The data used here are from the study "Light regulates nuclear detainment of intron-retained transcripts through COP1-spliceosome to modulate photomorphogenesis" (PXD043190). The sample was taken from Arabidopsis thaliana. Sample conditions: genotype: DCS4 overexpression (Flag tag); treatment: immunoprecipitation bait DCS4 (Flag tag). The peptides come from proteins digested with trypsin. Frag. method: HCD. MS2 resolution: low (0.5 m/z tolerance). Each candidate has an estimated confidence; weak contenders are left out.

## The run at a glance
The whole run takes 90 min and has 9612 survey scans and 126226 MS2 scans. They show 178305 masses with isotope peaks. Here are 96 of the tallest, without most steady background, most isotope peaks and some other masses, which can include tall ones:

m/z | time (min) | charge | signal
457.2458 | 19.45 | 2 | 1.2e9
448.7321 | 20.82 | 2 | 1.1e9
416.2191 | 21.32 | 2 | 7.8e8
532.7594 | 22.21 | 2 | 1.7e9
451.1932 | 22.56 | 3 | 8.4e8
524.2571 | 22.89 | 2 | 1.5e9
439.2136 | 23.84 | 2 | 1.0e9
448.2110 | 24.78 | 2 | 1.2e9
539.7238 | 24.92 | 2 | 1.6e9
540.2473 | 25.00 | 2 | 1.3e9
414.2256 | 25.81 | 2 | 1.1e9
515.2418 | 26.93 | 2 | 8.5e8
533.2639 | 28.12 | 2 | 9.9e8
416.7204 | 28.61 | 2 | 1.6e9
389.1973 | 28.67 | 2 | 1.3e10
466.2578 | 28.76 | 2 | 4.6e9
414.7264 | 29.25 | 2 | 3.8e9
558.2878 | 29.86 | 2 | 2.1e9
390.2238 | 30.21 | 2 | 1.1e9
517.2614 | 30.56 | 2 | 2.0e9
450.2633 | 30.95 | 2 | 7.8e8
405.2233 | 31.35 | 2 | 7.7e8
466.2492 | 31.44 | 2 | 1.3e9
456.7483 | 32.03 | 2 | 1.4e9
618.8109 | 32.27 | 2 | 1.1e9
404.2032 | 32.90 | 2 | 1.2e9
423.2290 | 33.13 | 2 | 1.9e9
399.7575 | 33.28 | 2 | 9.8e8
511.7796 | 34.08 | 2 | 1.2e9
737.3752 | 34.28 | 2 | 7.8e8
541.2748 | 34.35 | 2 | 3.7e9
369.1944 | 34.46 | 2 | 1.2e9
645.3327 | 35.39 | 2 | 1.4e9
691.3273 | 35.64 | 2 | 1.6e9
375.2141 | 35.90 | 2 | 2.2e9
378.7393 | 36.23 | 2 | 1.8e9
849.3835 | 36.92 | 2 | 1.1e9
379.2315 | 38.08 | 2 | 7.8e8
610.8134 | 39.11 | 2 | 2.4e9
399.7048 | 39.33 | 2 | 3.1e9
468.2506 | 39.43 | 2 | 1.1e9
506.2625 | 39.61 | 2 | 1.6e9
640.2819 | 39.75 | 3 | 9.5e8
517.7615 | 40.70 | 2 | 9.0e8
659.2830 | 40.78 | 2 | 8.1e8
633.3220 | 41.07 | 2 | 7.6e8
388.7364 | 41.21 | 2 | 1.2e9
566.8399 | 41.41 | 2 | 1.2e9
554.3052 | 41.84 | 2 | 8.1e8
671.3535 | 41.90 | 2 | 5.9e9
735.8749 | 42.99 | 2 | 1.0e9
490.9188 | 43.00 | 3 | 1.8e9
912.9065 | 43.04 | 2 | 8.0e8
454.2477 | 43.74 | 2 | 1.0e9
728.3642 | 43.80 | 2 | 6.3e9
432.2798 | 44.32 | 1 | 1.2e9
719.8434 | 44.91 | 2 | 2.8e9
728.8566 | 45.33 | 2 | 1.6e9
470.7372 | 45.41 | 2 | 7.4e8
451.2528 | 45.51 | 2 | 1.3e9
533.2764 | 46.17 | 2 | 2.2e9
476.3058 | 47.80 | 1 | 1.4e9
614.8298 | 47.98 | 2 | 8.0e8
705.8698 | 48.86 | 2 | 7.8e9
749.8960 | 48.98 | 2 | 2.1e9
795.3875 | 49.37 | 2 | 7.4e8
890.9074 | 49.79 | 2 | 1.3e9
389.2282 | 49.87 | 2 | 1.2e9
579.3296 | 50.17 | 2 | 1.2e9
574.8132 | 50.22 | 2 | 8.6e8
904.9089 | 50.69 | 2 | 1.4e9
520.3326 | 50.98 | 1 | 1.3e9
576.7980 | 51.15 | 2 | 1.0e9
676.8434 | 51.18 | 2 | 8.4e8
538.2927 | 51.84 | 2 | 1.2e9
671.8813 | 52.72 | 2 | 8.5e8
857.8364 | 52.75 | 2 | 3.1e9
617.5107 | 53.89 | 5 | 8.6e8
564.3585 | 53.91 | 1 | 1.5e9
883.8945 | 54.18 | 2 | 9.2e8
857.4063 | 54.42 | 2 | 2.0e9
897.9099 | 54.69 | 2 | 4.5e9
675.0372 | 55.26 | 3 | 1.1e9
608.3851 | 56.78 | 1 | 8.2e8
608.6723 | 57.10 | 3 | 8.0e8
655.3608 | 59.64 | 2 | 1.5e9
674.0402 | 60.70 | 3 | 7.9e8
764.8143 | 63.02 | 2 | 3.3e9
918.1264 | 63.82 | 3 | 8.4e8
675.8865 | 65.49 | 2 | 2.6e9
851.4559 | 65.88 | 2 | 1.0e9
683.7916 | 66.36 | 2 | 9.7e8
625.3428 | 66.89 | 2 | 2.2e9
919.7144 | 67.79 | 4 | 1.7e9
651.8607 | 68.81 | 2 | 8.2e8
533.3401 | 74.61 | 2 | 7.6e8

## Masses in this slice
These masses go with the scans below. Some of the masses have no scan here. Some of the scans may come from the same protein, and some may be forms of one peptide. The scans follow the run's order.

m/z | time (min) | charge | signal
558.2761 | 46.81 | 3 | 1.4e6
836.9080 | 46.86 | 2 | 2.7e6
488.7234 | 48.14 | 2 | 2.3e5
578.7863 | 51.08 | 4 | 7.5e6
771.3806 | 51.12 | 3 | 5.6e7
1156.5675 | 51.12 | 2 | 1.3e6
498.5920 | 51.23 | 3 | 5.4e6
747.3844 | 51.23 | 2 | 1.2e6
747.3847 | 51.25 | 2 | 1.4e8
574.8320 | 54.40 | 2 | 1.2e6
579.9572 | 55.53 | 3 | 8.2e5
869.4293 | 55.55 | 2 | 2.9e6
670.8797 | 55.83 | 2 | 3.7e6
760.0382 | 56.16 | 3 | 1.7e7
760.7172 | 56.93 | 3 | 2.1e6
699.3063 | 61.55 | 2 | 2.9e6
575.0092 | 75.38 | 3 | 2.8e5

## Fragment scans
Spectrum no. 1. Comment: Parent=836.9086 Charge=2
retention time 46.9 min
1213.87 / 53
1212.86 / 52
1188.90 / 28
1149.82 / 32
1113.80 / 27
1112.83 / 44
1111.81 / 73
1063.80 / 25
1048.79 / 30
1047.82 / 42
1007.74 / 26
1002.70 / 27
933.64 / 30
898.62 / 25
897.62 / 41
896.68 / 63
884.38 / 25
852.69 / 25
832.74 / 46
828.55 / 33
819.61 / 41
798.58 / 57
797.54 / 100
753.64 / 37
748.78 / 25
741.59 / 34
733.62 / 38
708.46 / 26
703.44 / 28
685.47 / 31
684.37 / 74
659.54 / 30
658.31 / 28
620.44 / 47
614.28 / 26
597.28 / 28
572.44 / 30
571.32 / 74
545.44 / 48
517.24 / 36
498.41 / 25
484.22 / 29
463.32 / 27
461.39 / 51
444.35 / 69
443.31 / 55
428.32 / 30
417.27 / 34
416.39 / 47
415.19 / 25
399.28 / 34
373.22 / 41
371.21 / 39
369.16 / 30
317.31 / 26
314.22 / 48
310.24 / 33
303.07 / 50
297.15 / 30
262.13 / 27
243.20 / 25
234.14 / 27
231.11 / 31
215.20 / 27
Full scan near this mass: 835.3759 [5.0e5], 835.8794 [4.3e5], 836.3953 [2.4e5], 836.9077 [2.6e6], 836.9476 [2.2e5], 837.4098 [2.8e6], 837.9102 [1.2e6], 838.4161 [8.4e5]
Fragment assignments:
310.24,y3 +HPG
571.32,y5 +M(+15.99)N
684.37,y6 +I
797.54,y7 +I
896.68,y8 +V
1111.81,y10 +SQ
1212.86,y11 +T
314.22,b4
461.39,b5 +F
1007.74,y9-NH3
297.15,b4-NH3
443.31,b5-H2O
444.35,b5-NH3
545.44,b6-NH3
572.44,y5 isotope
685.47,y6 isotope
798.58,y7 isotope
897.62,y8 isotope
1112.83,y10 isotope
Top hit: GAANFTSQVIIM(+15.99)NHPG
Confidence: 0.99

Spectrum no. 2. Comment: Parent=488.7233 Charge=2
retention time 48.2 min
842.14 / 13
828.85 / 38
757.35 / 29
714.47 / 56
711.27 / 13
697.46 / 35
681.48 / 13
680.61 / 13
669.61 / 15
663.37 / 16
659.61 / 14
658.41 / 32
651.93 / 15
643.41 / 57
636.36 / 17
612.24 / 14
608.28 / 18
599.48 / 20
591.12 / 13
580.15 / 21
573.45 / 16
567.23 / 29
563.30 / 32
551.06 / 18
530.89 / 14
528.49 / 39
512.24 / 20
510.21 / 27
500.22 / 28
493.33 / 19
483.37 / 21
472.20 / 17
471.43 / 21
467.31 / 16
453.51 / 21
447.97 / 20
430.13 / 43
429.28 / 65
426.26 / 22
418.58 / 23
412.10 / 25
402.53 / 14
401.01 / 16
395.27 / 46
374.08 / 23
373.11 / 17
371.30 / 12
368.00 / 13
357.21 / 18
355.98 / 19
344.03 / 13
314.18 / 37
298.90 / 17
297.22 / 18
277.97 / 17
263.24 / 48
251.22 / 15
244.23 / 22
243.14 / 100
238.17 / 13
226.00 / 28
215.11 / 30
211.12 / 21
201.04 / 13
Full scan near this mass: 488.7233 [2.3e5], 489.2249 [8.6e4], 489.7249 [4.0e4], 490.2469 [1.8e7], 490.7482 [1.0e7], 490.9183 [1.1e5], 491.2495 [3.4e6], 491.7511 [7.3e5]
Fragment assignments:
263.24,y2 +LM
663.37,y6
243.14,b2 +NQ
314.18,b3 +A
429.28,b4 +D
528.49,b5 +V
643.41,b6 +D
714.47,b7 +A
297.22,b3-NH3
215.11,a2
Top hit: NQADVDALM
Confidence: 0.98

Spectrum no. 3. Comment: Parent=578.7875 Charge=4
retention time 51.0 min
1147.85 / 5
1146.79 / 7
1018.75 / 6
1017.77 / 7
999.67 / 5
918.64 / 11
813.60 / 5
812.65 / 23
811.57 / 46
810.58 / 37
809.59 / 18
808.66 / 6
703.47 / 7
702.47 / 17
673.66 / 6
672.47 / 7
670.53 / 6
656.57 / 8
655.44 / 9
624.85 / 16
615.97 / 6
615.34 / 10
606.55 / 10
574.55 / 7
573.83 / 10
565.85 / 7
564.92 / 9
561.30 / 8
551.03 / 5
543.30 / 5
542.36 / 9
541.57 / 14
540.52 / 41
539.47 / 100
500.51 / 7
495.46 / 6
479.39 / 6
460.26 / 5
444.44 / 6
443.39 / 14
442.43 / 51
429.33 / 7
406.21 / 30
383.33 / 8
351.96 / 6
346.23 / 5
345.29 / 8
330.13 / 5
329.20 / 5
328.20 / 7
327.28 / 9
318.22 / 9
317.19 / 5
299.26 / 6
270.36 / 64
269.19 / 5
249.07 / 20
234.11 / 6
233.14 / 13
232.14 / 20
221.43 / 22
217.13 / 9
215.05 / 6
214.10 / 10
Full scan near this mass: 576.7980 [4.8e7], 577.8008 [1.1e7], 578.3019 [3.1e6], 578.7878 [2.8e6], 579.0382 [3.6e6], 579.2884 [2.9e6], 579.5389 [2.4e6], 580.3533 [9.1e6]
Fragment assignments:
232.14,y2 +GR
345.29,y3 +L
442.43,y4 +P
539.47,y5 +P
270.36,y5 2+
702.47,y6 +Y
351.96,y6 2+
249.07,b2 +M(+15.99)T
672.47,b6
1017.77,b9 +M(+15.99)VV
1146.79,b10 +E
573.83,b10 2+
214.10,y2-H2O
327.28,y3-H2O
429.33,b4-H2O
655.44,b6-NH3
999.67,b9-H2O
564.92,b10-H2O 2+
615.34,b11-H2O 2+
318.22,a3
918.64,y8 or b8
443.39,y4 isotope
540.52,y5 isotope
703.47,y6 isotope
1147.85,b10 isotope
Top hit: M(+15.99)TPTKPM(+15.99)VVETFSEYPPLGR
Confidence: 0.99

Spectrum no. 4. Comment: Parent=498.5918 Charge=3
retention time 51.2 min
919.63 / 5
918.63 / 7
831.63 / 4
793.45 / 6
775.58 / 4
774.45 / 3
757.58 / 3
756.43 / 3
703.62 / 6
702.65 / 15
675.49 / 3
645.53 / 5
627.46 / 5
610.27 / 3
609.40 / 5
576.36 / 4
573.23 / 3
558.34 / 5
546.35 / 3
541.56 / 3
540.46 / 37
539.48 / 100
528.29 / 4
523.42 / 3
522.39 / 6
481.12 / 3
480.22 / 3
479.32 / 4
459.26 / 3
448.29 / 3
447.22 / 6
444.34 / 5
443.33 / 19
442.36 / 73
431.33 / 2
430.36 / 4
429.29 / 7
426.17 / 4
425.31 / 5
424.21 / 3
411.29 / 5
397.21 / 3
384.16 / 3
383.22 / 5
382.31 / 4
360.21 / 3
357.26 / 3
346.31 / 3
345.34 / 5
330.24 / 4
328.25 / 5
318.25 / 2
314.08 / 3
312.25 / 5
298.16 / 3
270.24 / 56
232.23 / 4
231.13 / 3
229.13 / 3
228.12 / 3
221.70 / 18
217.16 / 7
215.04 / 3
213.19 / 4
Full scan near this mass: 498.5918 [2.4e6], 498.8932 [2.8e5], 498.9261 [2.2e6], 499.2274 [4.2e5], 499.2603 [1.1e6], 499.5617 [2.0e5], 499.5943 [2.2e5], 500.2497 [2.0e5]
Relative to scan 3, this peptide measures about 818.37 Da lighter. The peaks in common include scan 3's y2, y3, y4, y5, y5 2+ and y6. Shifted by that mass: scan 3's b10 to 328.25 (b3 here).
Fragment assignments:
232.23,y2 +GR
345.34,y3 +L
442.36,y4 +P
221.70,y4 2+
539.48,y5 +P
270.24,y5 2+
702.65,y6 +Y
831.63,y7 +E
918.63,y8 +S
328.25,b3 +VVE
429.29,b4 +T
576.36,b5 +F
411.29,b4-H2O
558.34,b5-H2O
443.33,y4 isotope
540.46,y5 isotope
703.62,y6 isotope
919.63,y8 isotope
Top hit: VVETFSEYPPLGR
Confidence: 0.99

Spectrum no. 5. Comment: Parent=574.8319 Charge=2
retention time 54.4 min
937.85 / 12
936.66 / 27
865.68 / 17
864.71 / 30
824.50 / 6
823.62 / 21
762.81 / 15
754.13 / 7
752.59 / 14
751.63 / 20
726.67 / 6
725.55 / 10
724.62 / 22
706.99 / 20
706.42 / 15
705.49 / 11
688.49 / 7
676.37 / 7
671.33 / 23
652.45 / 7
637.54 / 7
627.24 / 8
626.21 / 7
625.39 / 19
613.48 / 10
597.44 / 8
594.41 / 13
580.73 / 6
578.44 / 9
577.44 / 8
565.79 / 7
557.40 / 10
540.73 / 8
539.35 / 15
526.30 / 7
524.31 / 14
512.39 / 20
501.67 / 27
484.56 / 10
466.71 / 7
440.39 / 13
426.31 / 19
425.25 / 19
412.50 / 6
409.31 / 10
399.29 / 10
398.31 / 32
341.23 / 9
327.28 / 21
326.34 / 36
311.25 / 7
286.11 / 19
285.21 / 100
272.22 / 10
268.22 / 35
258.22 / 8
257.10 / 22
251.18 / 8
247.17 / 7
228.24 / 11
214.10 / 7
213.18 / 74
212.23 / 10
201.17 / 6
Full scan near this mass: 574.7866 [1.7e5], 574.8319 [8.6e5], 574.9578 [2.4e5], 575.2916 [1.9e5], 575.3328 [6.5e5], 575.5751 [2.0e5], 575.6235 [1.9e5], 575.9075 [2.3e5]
Fragment assignments:
213.18,y2 +GH
326.34,y3 +I
425.25,y4 +V
524.31,y5 +V
637.54,y6 +I
751.63,y7 +N
864.71,y8 +I
501.67,y9 2+ +H
285.21,b2 +FH
398.31,b3 +I
512.39,b4 +N
625.39,b5 +I
724.62,b6 +V
823.62,b7 +V
936.66,b8 +I
706.42,b6-H2O
597.44,a5
399.29,b3 isotope
626.21,b5 isotope
725.55,b6 isotope
824.50,b7 isotope
865.68,y8 isotope
937.85,b8 isotope
Top hit: FHINIVVIGH
Confidence: 0.99

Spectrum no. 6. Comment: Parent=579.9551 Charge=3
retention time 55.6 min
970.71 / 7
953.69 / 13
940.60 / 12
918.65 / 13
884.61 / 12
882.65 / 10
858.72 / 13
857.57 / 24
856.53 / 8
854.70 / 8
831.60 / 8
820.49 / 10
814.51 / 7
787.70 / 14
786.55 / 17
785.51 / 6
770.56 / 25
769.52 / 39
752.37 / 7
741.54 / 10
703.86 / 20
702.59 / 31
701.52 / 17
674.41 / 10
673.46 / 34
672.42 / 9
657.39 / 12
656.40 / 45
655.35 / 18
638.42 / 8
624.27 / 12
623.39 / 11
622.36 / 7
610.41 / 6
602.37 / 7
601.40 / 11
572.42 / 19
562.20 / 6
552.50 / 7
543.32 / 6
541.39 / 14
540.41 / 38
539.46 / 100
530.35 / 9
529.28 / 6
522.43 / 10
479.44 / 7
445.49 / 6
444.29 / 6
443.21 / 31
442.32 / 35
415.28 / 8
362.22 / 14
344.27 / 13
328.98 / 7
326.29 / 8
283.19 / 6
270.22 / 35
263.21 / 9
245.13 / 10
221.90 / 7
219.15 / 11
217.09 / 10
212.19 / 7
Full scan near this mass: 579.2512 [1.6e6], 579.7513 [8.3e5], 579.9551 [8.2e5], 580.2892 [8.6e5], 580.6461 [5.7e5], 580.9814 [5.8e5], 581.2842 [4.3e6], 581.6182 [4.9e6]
Relative to scan 3, the neutral mass is about 574.28 Da lighter. Shared peaks include scan 3's y4, y5, y5 2+ and y6. Shifted by that mass: scan 3's b10 to 572.42 (b5 here).
Fragment assignments:
442.32,y4
221.90,y4 2+
539.46,y5 +P
270.22,y5 2+
702.59,y6 +Y
831.60,y7 +E
918.65,y8 +S
245.13,b2 +PM(+15.99)
344.27,b3 +V
572.42,b5 +VE
673.46,b6 +T
820.49,b7 +F
522.43,y5-NH3
814.51,y7-NH3
326.29,b3-H2O
655.35,b6-H2O
445.49,b8-H2O 2+
540.41,y5 isotope
674.41,b6 isotope
Top hit: PM(+15.99)VVETFSEYPPLGR
Confidence: 0.99

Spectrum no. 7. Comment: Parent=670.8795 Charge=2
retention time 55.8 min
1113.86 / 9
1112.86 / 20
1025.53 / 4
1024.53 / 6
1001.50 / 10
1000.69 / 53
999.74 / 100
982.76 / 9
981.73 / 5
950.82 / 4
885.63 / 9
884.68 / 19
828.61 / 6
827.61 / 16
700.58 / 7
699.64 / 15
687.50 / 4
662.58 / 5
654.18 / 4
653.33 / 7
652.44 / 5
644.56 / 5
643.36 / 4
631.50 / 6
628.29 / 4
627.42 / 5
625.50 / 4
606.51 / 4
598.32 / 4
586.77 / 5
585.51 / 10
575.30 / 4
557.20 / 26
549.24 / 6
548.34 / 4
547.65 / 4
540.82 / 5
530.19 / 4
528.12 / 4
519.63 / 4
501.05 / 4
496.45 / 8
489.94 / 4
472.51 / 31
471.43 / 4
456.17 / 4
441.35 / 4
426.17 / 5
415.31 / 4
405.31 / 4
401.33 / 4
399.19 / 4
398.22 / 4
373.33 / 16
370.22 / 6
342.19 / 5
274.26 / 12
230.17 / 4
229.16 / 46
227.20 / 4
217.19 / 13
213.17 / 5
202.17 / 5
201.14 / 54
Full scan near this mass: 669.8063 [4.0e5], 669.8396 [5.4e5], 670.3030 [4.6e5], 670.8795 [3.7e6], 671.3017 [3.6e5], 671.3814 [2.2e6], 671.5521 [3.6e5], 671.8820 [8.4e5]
Fragment assignments:
274.26,y2 +VR
373.33,y3 +V
472.51,y4 +V
585.51,y5 +I
699.64,y6 +N
827.61,y7 +Q
884.68,y8 +G
999.74,y9 +N(+0.98)
1112.86,y10 +L
557.20,y10 2+
229.16,b2 +DL
342.19,b3 +L
982.76,y9-NH3
496.45,b5-H2O
625.50,b6-NH3
201.14,a2
700.58,y6 isotope
828.61,y7 isotope
885.63,y8 isotope
1000.69,y9 isotope
1113.86,y10 isotope
Top hit: DLLN(+0.98)GQNIVVVR
Confidence: 0.95

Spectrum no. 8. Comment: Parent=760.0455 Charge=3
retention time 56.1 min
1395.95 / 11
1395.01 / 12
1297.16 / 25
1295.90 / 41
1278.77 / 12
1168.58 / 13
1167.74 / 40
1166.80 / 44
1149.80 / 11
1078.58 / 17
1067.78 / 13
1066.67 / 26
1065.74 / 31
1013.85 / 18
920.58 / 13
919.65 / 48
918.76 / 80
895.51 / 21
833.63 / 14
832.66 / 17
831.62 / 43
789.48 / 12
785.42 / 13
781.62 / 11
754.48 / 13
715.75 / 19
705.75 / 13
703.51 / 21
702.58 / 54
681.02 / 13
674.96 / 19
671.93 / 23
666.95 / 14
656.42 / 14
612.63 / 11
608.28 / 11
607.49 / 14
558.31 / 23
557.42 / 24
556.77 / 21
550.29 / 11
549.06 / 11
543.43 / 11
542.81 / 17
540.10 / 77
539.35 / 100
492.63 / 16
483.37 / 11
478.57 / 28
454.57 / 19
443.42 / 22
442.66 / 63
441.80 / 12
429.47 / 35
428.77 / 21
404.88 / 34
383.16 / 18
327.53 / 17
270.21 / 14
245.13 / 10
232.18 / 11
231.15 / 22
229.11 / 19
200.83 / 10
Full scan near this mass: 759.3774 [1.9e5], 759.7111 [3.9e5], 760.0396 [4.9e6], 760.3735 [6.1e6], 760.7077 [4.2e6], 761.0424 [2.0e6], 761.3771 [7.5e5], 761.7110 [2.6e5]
Relative to scan 3, this peptide measures about 34.01 Da lighter. Shared peaks include scan 3's y4, y5 and y6.
Fragment assignments:
442.66,y4
539.35,y5 +P
702.58,y6 +Y
831.62,y7 +E
918.76,y8 +S
1065.74,y9 +F
1166.80,y10 +T
1295.90,y11 +E
1395.01,y12 +V
231.15,b2 +M(+15.99)T(-18.01)
429.47,b4 +PT
557.42,b5 +K
785.42,b7 +PM
492.63,b9 2+ +VV
607.49,b11 2+ +ET
681.02,b12 2+ +F
715.75,b13-H2O 2+
754.48,parent-H2O 3+
703.51,y6 isotope
832.66,y7 isotope
919.65,y8 isotope
1066.67,y9 isotope
1167.74,y10 isotope
1395.95,y12 isotope
Top hit: M(+15.99)T(-18.01)PTKPMVVETFSEYPPLGR
Confidence: 0.60
Alternatives: M(+15.99)TPT(-18.01)KPMVVETFSEYPPLGR (0.25)

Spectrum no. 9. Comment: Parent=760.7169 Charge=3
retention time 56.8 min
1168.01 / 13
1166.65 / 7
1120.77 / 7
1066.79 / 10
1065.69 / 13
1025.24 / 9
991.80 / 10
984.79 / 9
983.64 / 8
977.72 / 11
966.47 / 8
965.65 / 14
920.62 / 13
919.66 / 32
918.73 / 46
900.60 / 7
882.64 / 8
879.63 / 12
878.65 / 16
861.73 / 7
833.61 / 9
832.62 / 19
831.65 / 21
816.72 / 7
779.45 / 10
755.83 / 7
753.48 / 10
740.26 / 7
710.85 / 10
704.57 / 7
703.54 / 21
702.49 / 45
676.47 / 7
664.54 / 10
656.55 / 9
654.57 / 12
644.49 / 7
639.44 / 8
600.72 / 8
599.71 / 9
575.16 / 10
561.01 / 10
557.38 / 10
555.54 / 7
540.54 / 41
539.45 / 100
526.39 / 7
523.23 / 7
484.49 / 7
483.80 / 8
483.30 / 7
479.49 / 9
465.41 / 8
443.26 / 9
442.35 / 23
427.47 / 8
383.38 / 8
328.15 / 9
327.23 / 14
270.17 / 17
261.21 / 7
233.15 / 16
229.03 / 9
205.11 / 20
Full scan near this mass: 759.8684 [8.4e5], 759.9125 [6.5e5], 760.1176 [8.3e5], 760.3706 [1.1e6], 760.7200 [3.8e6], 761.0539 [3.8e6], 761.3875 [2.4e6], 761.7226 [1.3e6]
Compared with scan 3, this peptide measures about 31.99 Da lighter. The peaks in common include scan 3's y4, y5 and y6.
Fragment assignments:
442.35,y4
539.45,y5 +P
702.49,y6 +Y
831.65,y7 +E
918.73,y8 +S
1065.69,y9 +F
1166.65,y10 +T
861.73,y15 2+
233.15,b2 +MT
656.55,b6
1025.24,b18 2+
327.23,y3-H2O
900.60,y8-H2O
639.44,b6-NH3 or y11-H2O 2+
443.26,y4 isotope
540.54,y5 isotope
703.54,y6 isotope
919.66,y8 isotope
1066.79,y9 isotope
Top hit: MTPTKPMVVETFSEYPPLGR
Confidence: 0.99

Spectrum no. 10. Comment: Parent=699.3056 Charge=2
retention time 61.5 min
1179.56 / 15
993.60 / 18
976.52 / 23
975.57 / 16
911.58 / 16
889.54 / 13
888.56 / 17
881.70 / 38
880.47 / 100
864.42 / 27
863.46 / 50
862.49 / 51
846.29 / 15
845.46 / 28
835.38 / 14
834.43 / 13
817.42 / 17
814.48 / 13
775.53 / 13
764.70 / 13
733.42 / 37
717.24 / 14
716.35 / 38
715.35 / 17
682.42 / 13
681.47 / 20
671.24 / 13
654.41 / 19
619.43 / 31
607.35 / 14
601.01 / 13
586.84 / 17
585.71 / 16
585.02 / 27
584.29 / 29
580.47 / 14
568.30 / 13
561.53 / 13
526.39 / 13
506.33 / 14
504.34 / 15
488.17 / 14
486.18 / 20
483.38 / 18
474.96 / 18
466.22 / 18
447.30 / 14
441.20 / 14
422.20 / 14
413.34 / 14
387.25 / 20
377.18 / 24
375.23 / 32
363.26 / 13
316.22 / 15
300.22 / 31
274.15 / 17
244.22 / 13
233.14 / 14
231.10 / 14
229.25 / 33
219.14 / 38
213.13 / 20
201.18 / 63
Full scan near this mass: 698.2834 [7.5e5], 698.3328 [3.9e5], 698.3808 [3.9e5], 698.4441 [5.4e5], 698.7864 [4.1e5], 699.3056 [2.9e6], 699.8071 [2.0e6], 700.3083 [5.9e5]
Fragment assignments:
219.14,y2 +LS
274.15,b3 +SGE
375.23,b4 +T
504.34,b5 +E
619.43,b6 +D
733.42,b7 +N
880.47,b8 +F
993.60,b9 +I
1179.56,b11 +AD
316.22,y3-H2O
387.25,y4-H2O
486.18,b5-H2O
715.35,b7-H2O
716.35,b7-NH3
862.49,b8-H2O
975.57,b9-H2O
976.52,b9-NH3
717.24,b7-NH3 isotope
Top hit: SGETEDNFIADLS
Confidence: 0.99

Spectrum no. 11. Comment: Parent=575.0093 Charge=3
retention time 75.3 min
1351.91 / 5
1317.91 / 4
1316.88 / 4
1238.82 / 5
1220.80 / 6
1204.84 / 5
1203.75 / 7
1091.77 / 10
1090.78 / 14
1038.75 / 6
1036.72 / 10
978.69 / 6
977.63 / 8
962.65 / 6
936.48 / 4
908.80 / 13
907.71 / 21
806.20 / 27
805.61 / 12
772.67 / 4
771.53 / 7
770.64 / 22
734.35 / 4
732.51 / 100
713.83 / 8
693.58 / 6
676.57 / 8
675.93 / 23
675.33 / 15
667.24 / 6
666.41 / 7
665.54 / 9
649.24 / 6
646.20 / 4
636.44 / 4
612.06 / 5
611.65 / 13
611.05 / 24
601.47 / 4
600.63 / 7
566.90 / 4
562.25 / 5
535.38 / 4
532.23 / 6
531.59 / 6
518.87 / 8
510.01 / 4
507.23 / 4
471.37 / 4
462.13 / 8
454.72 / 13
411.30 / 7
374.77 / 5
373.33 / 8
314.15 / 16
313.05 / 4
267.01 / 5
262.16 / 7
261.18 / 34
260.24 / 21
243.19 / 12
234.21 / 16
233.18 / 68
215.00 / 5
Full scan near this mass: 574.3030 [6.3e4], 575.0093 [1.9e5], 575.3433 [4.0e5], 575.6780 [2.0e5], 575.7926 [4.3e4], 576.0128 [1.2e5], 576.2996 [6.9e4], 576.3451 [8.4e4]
Fragment assignments:
260.24,y2 +LK
373.33,y3 +I
600.63,y6 +GGI
770.64,y8 +GL
907.71,y9 +H
454.72,y9 2+
1036.72,y10 +E
518.87,y10 2+
1220.80,y12 +AL
611.05,y12 2+
805.61,y15 2+ +FLE
261.18,b2 +LF
510.01,y10-H2O 2+
233.18,a2
243.19,b2-H2O or y2-NH3
771.53,y8 isotope
908.80,y9 isotope
Top hit: LFLEALEHGLGGIILK
Confidence: 0.99

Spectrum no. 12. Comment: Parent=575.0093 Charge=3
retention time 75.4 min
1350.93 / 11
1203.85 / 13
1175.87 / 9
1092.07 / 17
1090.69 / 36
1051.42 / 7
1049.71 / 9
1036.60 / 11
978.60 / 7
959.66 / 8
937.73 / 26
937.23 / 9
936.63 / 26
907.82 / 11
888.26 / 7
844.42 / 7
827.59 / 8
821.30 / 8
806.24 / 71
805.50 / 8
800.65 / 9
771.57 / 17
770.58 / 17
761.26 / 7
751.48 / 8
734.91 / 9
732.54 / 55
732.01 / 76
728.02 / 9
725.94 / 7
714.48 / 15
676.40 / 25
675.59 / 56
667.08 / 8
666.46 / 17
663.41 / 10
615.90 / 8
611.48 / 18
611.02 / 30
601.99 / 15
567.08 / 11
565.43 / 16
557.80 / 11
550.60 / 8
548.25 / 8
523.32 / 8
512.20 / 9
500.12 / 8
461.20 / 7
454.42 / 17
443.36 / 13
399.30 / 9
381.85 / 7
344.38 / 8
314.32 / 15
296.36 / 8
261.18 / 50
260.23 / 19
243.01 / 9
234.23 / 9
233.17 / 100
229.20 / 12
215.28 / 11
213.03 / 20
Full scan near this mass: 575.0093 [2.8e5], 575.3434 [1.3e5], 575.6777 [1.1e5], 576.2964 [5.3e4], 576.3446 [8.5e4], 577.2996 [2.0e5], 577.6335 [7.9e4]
Same precursor as scan 11 and at about the same time. The peaks in common include scan 11's b2, y2, y8, y9 2+, y10, y12 2+ and y15 2+.
Fragment assignments:
260.23,y2 +LK
770.58,y8
454.42,y9 2+ +H
1036.60,y10 +E
611.02,y12 2+ +AL
675.59,y13 2+ +E
732.01,y14 2+ +L
805.50,y15 2+ +F
261.18,b2 +LF
1350.93,b13
601.99,y12-H2O 2+
233.17,a2
Top hit: LFLEALEHGLGGIILK
Confidence: 0.99

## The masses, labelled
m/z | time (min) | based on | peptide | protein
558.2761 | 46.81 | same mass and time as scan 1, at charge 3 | GAANFTSQVIIM(+15.99)NHPG | A1
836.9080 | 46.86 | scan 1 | GAANFTSQVIIM(+15.99)NHPG | A1
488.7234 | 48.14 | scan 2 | NQADVDALM | ENO1
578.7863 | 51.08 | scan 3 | M(+15.99)TPTKPM(+15.99)VVETFSEYPPLGR | A1
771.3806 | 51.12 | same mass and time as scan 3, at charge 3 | M(+15.99)TPTKPM(+15.99)VVETFSEYPPLGR | A1
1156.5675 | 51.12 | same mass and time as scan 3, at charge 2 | M(+15.99)TPTKPM(+15.99)VVETFSEYPPLGR | A1
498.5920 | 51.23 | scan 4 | VVETFSEYPPLGR | A1
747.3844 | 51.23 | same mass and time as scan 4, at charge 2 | VVETFSEYPPLGR | A1
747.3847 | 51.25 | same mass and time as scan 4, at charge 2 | VVETFSEYPPLGR | A1
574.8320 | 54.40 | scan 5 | FHINIVVIGH | A1
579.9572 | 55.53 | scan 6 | PM(+15.99)VVETFSEYPPLGR | A1
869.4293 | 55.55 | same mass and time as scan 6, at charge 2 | PM(+15.99)VVETFSEYPPLGR | A1
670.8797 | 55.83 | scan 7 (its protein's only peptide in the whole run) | DLLN(+0.98)GQNIVVVR | RPL13AA (rests on one peptide)
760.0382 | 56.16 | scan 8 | M(+15.99)T(-18.01)PTKPMVVETFSEYPPLGR (site uncertain) | A1
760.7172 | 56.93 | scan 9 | MTPTKPMVVETFSEYPPLGR | A1
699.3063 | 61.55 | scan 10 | SGETEDNFIADLS | ENO1
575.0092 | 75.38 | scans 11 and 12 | LFLEALEHGLGGIILK | 3-dehydroquinate synthase (B9DHA5)

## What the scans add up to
- Scans 1, 3, 4, 5, 6, 8 and 9: 5 peptides of Elongation factor 1-alpha 1 (A1, P0DH99). These scans cover residues 6-15, 324-339 and 392-411 of its 449 residues.
- Scans 2 and 10: 2 peptides of Enolase 1, chloroplastic (ENO1, Q9C9C4). These scans cover residues 131-139 and 420-432 of its 477 residues.